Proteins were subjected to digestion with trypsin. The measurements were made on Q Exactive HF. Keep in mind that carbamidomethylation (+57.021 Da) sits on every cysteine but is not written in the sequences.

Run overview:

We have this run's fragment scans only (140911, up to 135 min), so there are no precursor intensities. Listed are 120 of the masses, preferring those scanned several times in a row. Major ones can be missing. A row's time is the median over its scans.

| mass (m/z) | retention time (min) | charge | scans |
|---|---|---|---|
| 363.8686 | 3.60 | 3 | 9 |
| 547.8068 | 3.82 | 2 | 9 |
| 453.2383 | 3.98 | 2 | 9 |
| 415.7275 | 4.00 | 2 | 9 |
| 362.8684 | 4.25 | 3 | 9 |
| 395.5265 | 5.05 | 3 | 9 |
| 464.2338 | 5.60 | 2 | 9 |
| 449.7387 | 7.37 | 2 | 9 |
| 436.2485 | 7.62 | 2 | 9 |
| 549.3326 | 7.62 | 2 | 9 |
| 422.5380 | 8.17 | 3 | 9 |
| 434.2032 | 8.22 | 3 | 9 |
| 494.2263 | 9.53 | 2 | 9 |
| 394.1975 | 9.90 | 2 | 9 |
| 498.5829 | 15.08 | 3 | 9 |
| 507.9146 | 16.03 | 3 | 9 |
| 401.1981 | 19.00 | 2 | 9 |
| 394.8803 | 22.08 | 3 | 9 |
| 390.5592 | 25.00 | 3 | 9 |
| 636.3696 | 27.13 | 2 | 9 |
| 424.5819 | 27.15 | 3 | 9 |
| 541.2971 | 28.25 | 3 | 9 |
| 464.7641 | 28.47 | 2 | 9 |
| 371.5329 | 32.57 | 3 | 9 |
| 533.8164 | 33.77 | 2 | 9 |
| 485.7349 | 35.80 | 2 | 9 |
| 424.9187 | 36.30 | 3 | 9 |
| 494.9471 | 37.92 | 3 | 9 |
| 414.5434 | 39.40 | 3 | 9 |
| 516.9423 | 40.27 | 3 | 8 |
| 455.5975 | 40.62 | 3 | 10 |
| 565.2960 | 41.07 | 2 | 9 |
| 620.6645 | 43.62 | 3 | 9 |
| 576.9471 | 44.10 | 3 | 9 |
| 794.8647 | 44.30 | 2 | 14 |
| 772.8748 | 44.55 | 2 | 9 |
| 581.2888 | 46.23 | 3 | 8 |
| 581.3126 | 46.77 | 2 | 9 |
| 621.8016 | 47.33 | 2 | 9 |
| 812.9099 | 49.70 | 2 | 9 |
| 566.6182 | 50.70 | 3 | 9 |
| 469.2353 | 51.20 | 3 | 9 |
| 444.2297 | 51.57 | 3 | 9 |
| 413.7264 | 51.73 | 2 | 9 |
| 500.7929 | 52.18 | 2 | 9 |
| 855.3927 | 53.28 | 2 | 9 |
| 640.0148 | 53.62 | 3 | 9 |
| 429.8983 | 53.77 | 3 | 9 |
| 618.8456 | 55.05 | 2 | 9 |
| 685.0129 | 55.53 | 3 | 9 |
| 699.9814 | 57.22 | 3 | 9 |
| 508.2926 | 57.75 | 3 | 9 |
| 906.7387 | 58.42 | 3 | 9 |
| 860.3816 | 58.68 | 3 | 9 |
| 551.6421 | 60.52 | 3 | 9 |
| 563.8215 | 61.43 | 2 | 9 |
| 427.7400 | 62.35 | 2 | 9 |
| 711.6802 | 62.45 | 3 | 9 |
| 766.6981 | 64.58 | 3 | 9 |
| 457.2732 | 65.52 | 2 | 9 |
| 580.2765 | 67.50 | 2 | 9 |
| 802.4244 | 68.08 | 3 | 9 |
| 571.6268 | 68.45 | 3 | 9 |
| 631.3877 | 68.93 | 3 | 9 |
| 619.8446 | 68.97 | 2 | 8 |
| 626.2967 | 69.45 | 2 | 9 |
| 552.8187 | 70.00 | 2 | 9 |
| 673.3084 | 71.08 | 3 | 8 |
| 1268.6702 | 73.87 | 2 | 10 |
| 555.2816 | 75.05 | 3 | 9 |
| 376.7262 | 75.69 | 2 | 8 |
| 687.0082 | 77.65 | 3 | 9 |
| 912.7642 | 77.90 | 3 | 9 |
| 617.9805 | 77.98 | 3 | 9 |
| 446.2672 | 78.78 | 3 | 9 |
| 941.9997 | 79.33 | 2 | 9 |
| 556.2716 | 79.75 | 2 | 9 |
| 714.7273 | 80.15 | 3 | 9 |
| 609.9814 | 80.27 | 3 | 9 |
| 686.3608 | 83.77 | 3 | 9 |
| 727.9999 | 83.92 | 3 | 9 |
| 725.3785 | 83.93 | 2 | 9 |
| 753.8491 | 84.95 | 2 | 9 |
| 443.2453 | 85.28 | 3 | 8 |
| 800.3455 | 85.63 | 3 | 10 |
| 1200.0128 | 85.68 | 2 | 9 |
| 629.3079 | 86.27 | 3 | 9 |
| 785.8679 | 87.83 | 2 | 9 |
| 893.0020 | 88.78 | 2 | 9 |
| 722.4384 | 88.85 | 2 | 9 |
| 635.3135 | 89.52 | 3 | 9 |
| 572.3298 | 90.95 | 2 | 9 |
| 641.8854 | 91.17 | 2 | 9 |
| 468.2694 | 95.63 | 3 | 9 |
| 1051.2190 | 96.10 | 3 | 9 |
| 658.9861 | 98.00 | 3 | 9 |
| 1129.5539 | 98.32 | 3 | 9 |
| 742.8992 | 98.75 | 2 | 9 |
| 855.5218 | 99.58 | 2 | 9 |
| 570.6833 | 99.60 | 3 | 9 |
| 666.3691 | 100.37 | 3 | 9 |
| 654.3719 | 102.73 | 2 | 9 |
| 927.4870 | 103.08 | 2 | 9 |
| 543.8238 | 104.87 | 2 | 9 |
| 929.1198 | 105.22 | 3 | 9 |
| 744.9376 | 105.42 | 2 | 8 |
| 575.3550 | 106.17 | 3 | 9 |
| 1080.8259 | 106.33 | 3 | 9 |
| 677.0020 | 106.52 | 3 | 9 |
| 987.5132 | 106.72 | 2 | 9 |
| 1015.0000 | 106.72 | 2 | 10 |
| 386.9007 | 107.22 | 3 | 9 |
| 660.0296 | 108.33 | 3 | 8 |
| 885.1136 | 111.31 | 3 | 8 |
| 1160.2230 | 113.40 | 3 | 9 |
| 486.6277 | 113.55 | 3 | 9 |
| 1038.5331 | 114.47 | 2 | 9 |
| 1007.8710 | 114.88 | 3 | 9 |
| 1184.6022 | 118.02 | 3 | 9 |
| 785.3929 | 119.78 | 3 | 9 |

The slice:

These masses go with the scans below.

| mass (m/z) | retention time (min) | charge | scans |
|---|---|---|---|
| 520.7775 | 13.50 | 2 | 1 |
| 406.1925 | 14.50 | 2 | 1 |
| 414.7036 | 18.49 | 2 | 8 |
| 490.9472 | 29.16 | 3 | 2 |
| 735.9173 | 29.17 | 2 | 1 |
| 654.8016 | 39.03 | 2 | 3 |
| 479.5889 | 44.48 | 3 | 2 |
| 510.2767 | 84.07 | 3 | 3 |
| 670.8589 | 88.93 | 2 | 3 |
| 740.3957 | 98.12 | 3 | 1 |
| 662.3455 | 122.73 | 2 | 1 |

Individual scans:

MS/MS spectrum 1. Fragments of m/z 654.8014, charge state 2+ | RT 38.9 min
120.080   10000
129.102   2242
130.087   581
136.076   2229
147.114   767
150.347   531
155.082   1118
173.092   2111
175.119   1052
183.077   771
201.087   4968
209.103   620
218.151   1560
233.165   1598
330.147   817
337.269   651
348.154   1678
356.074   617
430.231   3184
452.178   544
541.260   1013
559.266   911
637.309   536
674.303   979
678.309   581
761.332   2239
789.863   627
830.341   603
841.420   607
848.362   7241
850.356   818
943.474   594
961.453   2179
Ion assignments: y1 +K at 147.114, y2 +A at 218.151, y4 +PD at 430.231, y5 +E at 559.266, y6 +D at 674.303, y7 +S at 761.332, y8 +S at 848.362, y9 +L at 961.453, b2 +EA at 201.087, b3 +F at 348.154, y1-H2O at 129.102, y1-NH3 at 130.087, y5-H2O at 541.260, y8-H2O at 830.341, b2-H2O at 183.077, b3-H2O at 330.147, a2 at 173.092, imm(F) at 120.080
First choice: EAFLSSDEPDAK
How sure: 0.99

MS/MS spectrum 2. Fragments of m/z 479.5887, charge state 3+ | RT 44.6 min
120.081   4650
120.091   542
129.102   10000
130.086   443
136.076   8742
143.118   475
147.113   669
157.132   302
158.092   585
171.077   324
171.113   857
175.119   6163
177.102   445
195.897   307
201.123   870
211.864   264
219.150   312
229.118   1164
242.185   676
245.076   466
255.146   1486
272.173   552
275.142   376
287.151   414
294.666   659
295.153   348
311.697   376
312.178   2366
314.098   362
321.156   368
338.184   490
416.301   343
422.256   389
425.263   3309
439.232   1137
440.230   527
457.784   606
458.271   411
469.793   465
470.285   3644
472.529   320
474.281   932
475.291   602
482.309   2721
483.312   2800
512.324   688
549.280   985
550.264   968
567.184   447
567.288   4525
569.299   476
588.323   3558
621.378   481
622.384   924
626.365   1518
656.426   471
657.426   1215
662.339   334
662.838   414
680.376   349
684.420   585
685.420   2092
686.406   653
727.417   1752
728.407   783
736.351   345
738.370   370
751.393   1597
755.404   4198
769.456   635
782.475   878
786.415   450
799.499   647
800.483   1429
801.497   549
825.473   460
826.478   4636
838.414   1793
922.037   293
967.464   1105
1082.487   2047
Ion assignments: y1 +R at 175.119, y2 +H at 312.178, y3 +L at 425.263, y4 +Y at 588.323, y4 2+ at 294.666, y5 +Y at 751.393, y6 +S at 838.414, y7 +E at 967.464, y8 +D at 1082.487, y10 2+ +KL at 662.339, b2 +LK at 242.185, y1-NH3 at 158.092, y2-NH3 at 295.153, imm(Y) at 136.076, y10 2+ M+1 at 662.838
First choice: LKLDESYYLHR
How sure: 0.99

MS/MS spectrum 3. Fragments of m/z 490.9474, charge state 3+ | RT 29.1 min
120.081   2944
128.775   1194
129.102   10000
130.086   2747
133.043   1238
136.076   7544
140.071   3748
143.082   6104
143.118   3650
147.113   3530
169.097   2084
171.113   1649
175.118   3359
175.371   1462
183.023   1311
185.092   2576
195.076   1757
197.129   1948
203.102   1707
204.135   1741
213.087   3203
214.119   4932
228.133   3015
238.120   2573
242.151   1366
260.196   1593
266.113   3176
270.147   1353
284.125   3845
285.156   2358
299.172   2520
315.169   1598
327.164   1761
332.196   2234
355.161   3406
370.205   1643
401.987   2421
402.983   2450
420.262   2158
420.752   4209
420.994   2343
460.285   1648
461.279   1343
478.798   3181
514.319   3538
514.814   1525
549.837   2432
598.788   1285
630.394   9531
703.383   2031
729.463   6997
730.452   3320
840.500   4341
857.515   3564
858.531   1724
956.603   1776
Ion assignments: y1 +K at 147.113, y2 +G at 204.135, y3 +Q at 332.196, y4 +K at 460.285, y6 +GL at 630.394, y7 +V at 729.463, y8 +Q at 857.515, y9 2+ +V at 478.798, y10 2+ +A at 514.319, y11 2+ +A at 549.837, y1-H2O at 129.102, y1-NH3 at 130.086, y3-NH3 at 315.169, y8-NH3 at 840.500, y8-NH3 2+ at 420.752, b2-H2O at 213.087, b3-H2O at 284.125, b4-H2O at 355.161, a2 at 203.102, int(AAA) at 214.119, int(AAV) at 242.151, int(QVG) at 285.156, int(AVQ) at 299.172
First choice: ETAAAAVQVGLKQGK
How sure: 0.99

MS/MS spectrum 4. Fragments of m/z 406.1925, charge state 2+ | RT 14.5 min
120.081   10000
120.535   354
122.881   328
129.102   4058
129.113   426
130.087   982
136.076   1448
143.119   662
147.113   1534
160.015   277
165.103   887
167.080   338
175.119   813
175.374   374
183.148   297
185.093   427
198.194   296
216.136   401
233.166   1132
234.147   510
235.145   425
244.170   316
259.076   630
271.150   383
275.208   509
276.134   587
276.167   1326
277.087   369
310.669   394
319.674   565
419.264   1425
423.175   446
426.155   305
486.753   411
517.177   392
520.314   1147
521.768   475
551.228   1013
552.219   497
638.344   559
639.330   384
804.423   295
Ion assignments: none made
First choice: no reliable match

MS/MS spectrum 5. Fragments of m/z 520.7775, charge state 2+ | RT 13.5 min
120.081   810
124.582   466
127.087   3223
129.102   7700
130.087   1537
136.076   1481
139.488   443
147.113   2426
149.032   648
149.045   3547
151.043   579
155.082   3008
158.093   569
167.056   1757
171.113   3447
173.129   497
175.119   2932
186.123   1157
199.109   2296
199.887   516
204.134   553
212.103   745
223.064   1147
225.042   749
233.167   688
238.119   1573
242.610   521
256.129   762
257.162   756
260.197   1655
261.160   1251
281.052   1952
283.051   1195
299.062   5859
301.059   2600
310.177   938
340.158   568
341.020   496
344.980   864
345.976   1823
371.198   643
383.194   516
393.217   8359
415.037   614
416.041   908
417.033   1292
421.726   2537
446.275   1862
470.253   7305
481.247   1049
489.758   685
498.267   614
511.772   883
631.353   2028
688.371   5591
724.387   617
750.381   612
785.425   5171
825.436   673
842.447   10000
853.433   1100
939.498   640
Ion assignments: y1 +R at 175.119, y4 +SAL at 446.275, y6 +GQ at 631.353, y7 +G at 688.371, y8 +P at 785.425, y8 2+ at 393.217, y9 +G at 842.447, y9 2+ at 421.726, y10 +P at 939.498, y10 2+ at 470.253, b2 +TP at 199.109, b3 +G at 256.129, y1-NH3 at 158.093, b3-H2O at 238.119, a2 at 171.113, parent-H2O 2+ at 511.772, int(PG-CO) at 127.087, int(PG) at 155.082, int(GPG) at 212.103, int(PGGQ) at 340.158
First choice: TPGPGGQSALR
How sure: 0.99

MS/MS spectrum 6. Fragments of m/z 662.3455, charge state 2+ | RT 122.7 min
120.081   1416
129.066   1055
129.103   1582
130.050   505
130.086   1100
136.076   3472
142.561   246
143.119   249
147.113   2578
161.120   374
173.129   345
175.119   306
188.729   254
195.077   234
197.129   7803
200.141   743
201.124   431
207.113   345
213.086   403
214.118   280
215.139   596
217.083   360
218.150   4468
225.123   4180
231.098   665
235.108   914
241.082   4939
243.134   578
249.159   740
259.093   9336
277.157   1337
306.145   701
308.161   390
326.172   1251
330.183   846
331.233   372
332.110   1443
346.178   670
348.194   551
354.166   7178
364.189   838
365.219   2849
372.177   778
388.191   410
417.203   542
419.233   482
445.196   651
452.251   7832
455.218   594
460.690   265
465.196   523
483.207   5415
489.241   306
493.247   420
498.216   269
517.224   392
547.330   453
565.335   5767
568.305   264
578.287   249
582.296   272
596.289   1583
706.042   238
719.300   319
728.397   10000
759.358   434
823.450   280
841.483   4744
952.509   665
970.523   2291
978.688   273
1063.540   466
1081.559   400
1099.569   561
Ion assignments: y1 +K at 147.113, y2 +A at 218.150, y3 +F at 365.219, y4 +S at 452.251, y5 +L at 565.335, y6 +Y at 728.397, y7 +L at 841.483, y8 +E at 970.523, y9 +E at 1099.569, b2 +[-17.0265]-QI at 225.123, b3 +E at 354.166, b4 +E at 483.207, b5 +L at 596.289, b6 +Y at 759.358, y1-H2O at 129.103, y1-NH3 at 130.086, y2-H2O at 200.141, y2-NH3 at 201.124, y3-NH3 at 348.194, y5-H2O at 547.330, y8-H2O at 952.509, y9-H2O at 1081.559, b2-H2O at 207.113, b4-H2O at 465.196, b5-H2O at 578.287, a2 at 197.129, a3 at 326.172, int(IE-CO) at 215.139, int(EE-CO) at 231.098, int(SF) at 235.108, int(EE-H2O) at 241.082, int(IE) at 243.134, int(LY-CO) at 249.159, int(EE) at 259.093, int(LY) at 277.157, int(SFA) at 306.145, int(YLS-H2O) at 346.178, int(YLS) at 364.189, int(IEE) at 372.177, imm(F) at 120.081, imm(Y) at 136.076
First choice: [-17.0265]-QIEELYLSFAK
How sure: 0.99

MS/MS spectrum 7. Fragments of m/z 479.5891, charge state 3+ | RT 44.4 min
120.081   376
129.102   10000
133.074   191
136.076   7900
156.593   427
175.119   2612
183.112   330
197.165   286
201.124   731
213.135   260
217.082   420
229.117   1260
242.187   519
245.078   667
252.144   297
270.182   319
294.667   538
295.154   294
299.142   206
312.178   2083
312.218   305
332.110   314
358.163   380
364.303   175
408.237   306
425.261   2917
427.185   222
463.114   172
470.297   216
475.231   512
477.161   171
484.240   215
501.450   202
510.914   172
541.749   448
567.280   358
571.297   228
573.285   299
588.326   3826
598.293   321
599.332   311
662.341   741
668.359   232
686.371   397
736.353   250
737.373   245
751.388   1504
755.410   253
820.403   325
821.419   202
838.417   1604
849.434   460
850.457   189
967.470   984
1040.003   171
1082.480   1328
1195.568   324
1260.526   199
The same precursor as scan 2 and at about the same time. Recurring here: that scan's y3, y4, y4 2+, y5, y6, y7, y8 and y10 2+.
Ion assignments: y1 +R at 175.119, y2 +H at 312.178, y2 2+ at 156.593, y3 +L at 425.261, y3 2+ at 213.135, y4 +Y at 588.326, y4 2+ at 294.667, y5 +Y at 751.388, y6 +S at 838.417, y7 +E at 967.470, y7 2+ at 484.240, y8 +D at 1082.480, y8 2+ at 541.749, y9 +L at 1195.568, y9 2+ at 598.293, y10 2+ +K at 662.341, b2 +LK at 242.187, b4 +LD at 470.297, b5 +E at 599.332, b6 +S at 686.371, b7 +Y at 849.434, y2-NH3 at 295.154, y3-NH3 at 408.237, y4-NH3 at 571.297, y6-H2O at 820.403, y7-H2O 2+ at 475.231, b6-H2O at 668.359, int(LD-CO) at 201.124, int(ES) at 217.082, int(LD) at 229.117, int(DE) at 245.078, int(DES) at 332.110, int(LDE) at 358.163, imm(Y) at 136.076
First choice: LKLDESYYLHR
How sure: 0.99

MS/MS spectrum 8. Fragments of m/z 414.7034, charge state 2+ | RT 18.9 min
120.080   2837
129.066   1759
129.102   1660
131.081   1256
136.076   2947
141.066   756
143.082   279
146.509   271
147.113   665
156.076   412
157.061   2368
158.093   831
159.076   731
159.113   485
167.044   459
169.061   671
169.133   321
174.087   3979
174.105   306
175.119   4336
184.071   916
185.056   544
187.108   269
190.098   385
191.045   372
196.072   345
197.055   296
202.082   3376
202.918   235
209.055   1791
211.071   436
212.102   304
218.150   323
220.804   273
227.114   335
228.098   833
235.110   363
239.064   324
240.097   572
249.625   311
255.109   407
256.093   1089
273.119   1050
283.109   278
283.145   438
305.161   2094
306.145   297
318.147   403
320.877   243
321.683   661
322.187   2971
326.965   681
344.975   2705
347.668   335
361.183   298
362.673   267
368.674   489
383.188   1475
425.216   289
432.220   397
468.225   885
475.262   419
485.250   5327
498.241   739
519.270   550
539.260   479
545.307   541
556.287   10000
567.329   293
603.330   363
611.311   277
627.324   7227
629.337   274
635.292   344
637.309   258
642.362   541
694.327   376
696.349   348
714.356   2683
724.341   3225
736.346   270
Ion assignments: y1 +R at 175.119, y2 +F at 322.187, y3 +Y at 485.250, y4 +A at 556.287, y5 +A at 627.324, y6 +S at 714.356, b2 +NS at 202.082, b3 +A at 273.119, y1-NH3 at 158.093, y2-NH3 at 305.161, y3-NH3 at 468.225, y4-NH3 at 539.260, y6-H2O at 696.349, b2-H2O at 184.071, b2-NH3 at 185.056, b3-H2O at 255.109, b3-NH3 at 256.093, a2 at 174.087, int(SA-CO) at 131.081, int(SA-H2O) at 141.066, int(AA) at 143.082, int(SA) at 159.076, int(AAY) at 306.145, imm(F) at 120.080, imm(Y) at 136.076
First choice: NSAAYFR
How sure: 0.99

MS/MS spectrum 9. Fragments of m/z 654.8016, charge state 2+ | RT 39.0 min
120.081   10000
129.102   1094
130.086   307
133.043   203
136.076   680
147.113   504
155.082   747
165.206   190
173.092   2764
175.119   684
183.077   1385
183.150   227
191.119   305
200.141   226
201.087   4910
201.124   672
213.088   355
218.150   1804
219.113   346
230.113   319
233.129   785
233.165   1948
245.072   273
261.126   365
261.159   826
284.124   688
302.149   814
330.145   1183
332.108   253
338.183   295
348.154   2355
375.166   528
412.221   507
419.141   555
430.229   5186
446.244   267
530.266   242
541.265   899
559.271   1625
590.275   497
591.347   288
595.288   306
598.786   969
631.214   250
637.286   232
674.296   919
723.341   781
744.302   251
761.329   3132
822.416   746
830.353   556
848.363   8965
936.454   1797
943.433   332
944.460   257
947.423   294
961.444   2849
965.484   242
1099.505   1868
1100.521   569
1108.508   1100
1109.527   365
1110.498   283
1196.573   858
The same precursor as scan 1 and at about the same time. Shared peaks include scan 1's y1, y2, y4, y5, y6, y7, y8 and y9.
Ion assignments: y1 +K at 147.113, y2 +A at 218.150, y4 +PD at 430.229, y5 +E at 559.271, y6 +D at 674.296, y7 +S at 761.329, y8 +S at 848.363, y9 +L at 961.444, y10 +F at 1108.508, y11 2+ +A at 590.275, b2 +EA at 201.087, b3 +F at 348.154, y1-H2O at 129.102, y1-NH3 at 130.086, y2-H2O at 200.141, y2-NH3 at 201.124, y4-H2O at 412.221, y5-H2O at 541.265, y7-NH3 at 744.302, y8-H2O at 830.353, y9-H2O at 943.433, b2-H2O at 183.077, b3-H2O at 330.145, b5-H2O at 530.266, a2 at 173.092, int(AF-CO) at 191.119, int(PD) at 213.088, int(AF) at 219.113, int(FL-CO) at 233.165, int(FL) at 261.159, int(PDA) at 284.124, int(SDE) at 332.108, int(SSDE) at 419.141, imm(F) at 120.081
First choice: EAFLSSDEPDAK
How sure: 0.99

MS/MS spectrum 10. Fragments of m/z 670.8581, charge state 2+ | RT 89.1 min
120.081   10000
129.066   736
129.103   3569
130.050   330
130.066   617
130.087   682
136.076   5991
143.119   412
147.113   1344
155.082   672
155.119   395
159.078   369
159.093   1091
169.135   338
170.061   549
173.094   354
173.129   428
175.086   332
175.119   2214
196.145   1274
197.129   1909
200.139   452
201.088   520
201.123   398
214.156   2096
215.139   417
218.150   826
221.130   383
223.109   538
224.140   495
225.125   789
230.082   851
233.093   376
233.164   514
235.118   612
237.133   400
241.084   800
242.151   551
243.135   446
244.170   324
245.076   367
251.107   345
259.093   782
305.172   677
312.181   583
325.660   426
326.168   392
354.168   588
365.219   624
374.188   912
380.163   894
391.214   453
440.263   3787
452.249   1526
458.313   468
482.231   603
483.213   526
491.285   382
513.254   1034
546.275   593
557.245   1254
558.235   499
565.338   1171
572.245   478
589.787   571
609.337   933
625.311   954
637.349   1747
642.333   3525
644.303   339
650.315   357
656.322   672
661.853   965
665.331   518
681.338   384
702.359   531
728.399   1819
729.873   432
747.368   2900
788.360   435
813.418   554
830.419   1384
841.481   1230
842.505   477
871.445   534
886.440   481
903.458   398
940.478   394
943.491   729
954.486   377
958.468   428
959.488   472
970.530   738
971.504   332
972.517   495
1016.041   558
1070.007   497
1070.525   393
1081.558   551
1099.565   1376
Against scan 6, the neutral mass is about 17.03 Da heavier. The peaks in common include scan 6's y2, y3, y4, y5, y6, y7, y8 and y9. Shifted by that mass: scan 6's b2 to 242.151.
Ion assignments: y1 +K at 147.113, y2 +A at 218.150, y3 +F at 365.219, y4 +S at 452.249, y5 +L at 565.338, y6 +Y at 728.399, y7 +L at 841.481, y8 +E at 970.530, y9 +E at 1099.565, b2 +QI at 242.151, y1-H2O at 129.103, y1-NH3 at 130.087, y2-H2O at 200.139, y2-NH3 at 201.123, y9-H2O at 1081.558, b2-H2O at 224.140, b2-NH3 at 225.125, b3-NH3 at 354.168, b4-H2O at 482.231, b4-NH3 at 483.213, a2 at 214.156, parent-H2O 2+ at 661.853, imm(F) at 120.081, imm(Y) at 136.076
First choice: QIEELYLSFAK
How sure: 0.99

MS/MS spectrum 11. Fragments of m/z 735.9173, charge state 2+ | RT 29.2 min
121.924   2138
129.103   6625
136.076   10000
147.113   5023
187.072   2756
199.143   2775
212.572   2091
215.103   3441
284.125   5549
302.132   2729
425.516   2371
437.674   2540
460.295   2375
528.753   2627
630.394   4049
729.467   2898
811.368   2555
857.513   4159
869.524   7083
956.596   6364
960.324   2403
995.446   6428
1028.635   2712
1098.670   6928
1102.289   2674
Same neutral mass as scan 3, at another charge and at about the same time. Recurring here: scan 3's y1, y4, y6, y7 and y8.
Ion assignments: y1 +K at 147.113, y4 +KQG at 460.295, y6 +GL at 630.394, y7 +V at 729.467, y8 +Q at 857.513, y9 +V at 956.596, y11 +AA at 1098.670, b3 +ETA at 302.132, y1-H2O at 129.103, b3-H2O at 284.125
First choice: ETAAAAVQVGLKQGK
How sure: 0.99

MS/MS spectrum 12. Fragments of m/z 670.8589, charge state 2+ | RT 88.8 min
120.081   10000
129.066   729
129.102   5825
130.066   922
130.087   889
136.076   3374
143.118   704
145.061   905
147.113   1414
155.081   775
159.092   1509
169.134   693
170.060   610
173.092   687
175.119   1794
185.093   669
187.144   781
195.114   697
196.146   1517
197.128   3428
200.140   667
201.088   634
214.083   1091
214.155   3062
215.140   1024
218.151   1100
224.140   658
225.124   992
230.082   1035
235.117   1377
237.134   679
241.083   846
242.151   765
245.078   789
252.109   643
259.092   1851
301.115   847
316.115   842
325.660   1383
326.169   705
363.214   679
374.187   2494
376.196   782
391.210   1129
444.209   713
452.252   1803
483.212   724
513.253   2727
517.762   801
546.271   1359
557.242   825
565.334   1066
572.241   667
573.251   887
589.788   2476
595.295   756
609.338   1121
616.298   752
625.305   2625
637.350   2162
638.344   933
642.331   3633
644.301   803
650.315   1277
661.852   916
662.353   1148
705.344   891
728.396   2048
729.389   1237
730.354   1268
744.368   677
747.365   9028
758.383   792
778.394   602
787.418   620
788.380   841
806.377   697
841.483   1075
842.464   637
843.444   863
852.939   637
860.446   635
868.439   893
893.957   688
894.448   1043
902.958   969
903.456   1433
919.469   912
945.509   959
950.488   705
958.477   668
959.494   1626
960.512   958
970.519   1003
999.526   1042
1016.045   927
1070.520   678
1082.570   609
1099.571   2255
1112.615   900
Same precursor as scan 10 and at about the same time. The peaks in common include scan 10's y1, y2, y4, y5, y6, y7, y8 and y9.
Ion assignments: y1 +K at 147.113, y2 +A at 218.151, y4 +SF at 452.252, y5 +L at 565.334, y6 +Y at 728.396, y7 +L at 841.483, y8 +E at 970.519, y9 +E at 1099.571, b2 +QI at 242.151, y1-H2O at 129.102, y1-NH3 at 130.087, y2-H2O at 200.140, b2-H2O at 224.140, b2-NH3 at 225.124, b4-NH3 at 483.212, a2 at 214.155, parent-H2O 2+ at 661.852, parent-NH3 2+ at 662.353, imm(F) at 120.081, imm(Y) at 136.076
First choice: QIEELYLSFAK
How sure: 0.99

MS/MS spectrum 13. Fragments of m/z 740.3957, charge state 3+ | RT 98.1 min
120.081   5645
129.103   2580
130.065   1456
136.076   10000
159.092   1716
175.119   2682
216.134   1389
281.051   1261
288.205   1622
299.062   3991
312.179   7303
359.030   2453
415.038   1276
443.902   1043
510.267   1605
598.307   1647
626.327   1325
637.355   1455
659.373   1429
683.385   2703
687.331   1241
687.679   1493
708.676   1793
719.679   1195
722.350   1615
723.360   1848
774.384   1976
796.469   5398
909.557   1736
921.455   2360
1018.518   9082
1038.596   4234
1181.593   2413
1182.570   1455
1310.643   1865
Ion assignments: y1 +R at 175.119, y2 +I at 288.205, y5 +LEE at 659.373, y6 +D at 774.384, y7 +F at 921.455, y8 +P at 1018.518, y9 +Y at 1181.593, y10 +E at 1310.643, b7 at 683.385, b8 +I at 796.469, b9 +I at 909.557, b10 +E at 1038.596, b2-NH3 2+ at 120.081, imm(Y) at 136.076
First choice: VRAPTTGIIEYPFDLEEIR
How sure: 0.99

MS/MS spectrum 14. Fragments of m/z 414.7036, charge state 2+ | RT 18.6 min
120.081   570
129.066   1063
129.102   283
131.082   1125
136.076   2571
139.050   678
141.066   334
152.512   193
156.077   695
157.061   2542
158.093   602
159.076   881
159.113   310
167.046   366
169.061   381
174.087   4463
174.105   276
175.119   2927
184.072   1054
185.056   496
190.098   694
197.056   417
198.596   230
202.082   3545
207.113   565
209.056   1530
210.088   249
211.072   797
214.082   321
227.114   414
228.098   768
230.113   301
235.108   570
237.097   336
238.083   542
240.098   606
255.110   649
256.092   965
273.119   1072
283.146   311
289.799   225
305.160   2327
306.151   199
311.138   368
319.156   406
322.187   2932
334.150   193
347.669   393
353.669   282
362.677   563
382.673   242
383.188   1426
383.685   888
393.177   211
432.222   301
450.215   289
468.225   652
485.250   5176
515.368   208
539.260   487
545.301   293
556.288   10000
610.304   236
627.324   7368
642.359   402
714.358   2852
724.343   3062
The same precursor as scan 8 and at about the same time. Recurring here: that scan's b2, b3, y1, y2, y3, y4, y5 and y6.
Ion assignments: y1 +R at 175.119, y2 +F at 322.187, y3 +Y at 485.250, y4 +A at 556.288, y5 +A at 627.324, y6 +S at 714.358, b2 +NS at 202.082, b3 +A at 273.119, y1-NH3 at 158.093, y2-NH3 at 305.160, y3-NH3 at 468.225, y4-NH3 at 539.260, y5-NH3 at 610.304, b2-H2O at 184.072, b2-NH3 at 185.056, b3-H2O at 255.110, b3-NH3 at 256.092, a2 at 174.087, int(SA-CO) at 131.082, int(SA-H2O) at 141.066, int(SA) at 159.076, int(AY-CO) at 207.113, int(SAA) at 230.113, int(AY) at 235.108, int(YF-CO) at 283.146, int(YF) at 311.138, int(SAAY) at 393.177, imm(F) at 120.081, imm(Y) at 136.076
First choice: NSAAYFR
How sure: 0.99

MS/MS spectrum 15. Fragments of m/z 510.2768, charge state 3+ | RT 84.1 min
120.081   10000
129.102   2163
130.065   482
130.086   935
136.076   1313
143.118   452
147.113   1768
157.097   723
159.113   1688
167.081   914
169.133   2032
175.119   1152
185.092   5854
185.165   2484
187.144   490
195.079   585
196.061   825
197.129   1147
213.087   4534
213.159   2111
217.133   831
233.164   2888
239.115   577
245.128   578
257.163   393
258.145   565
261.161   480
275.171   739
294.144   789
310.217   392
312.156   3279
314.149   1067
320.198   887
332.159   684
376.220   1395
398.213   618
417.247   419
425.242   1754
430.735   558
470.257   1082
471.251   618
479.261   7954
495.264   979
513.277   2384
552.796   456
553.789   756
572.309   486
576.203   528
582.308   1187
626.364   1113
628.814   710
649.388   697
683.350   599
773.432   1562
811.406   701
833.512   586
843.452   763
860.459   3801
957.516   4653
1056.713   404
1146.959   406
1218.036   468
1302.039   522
Ion assignments: y1 +K at 147.113, y2 +Q at 275.171, y3 +T at 376.220, y4 +H at 513.277, y5 +I at 626.364, y6 +F at 773.432, y7 +S at 860.459, y7 2+ at 430.735, y8 +P at 957.516, y8 2+ at 479.261, y9 2+ +F at 552.796, b2 +DP at 213.087, b3 +V at 312.156, b4 +L at 425.242, b5 +F at 572.309, y1-H2O at 129.102, y1-NH3 at 130.086, y2-H2O at 257.163, y2-NH3 at 258.145, y4-H2O at 495.264, y8-H2O 2+ at 470.257, b2-H2O at 195.079, b3-H2O at 294.144, b12-NH3 2+ at 683.350, a2 at 185.092, int(PV-CO) at 169.133, int(VL-CO) at 185.165, int(PV) at 197.129, int(VL) at 213.159, int(FP-CO) at 217.133, int(LF-CO) at 233.164, int(HT) at 239.115, int(FP) at 245.128, int(LF) at 261.161, int(FPS-H2O) at 314.149, int(FPS) at 332.159, int(PSFIH) at 582.308, imm(F) at 120.081
First choice: DPVLFPSFIHTQK
How sure: 0.99

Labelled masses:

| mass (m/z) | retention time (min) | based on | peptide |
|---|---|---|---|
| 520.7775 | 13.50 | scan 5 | TPGPGGQSALR |
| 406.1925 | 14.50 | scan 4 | unknown |
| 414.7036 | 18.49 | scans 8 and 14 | NSAAYFR |
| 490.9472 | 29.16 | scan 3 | ETAAAAVQVGLKQGK |
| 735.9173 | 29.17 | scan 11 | ETAAAAVQVGLKQGK |
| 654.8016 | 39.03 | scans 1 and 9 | EAFLSSDEPDAK |
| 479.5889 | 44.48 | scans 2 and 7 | LKLDESYYLHR |
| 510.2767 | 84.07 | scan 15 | DPVLFPSFIHTQK |
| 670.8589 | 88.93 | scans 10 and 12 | QIEELYLSFAK |
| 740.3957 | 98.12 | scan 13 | VRAPTTGIIEYPFDLEEIR |
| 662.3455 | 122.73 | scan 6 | [-17.0265]-QIEELYLSFAK |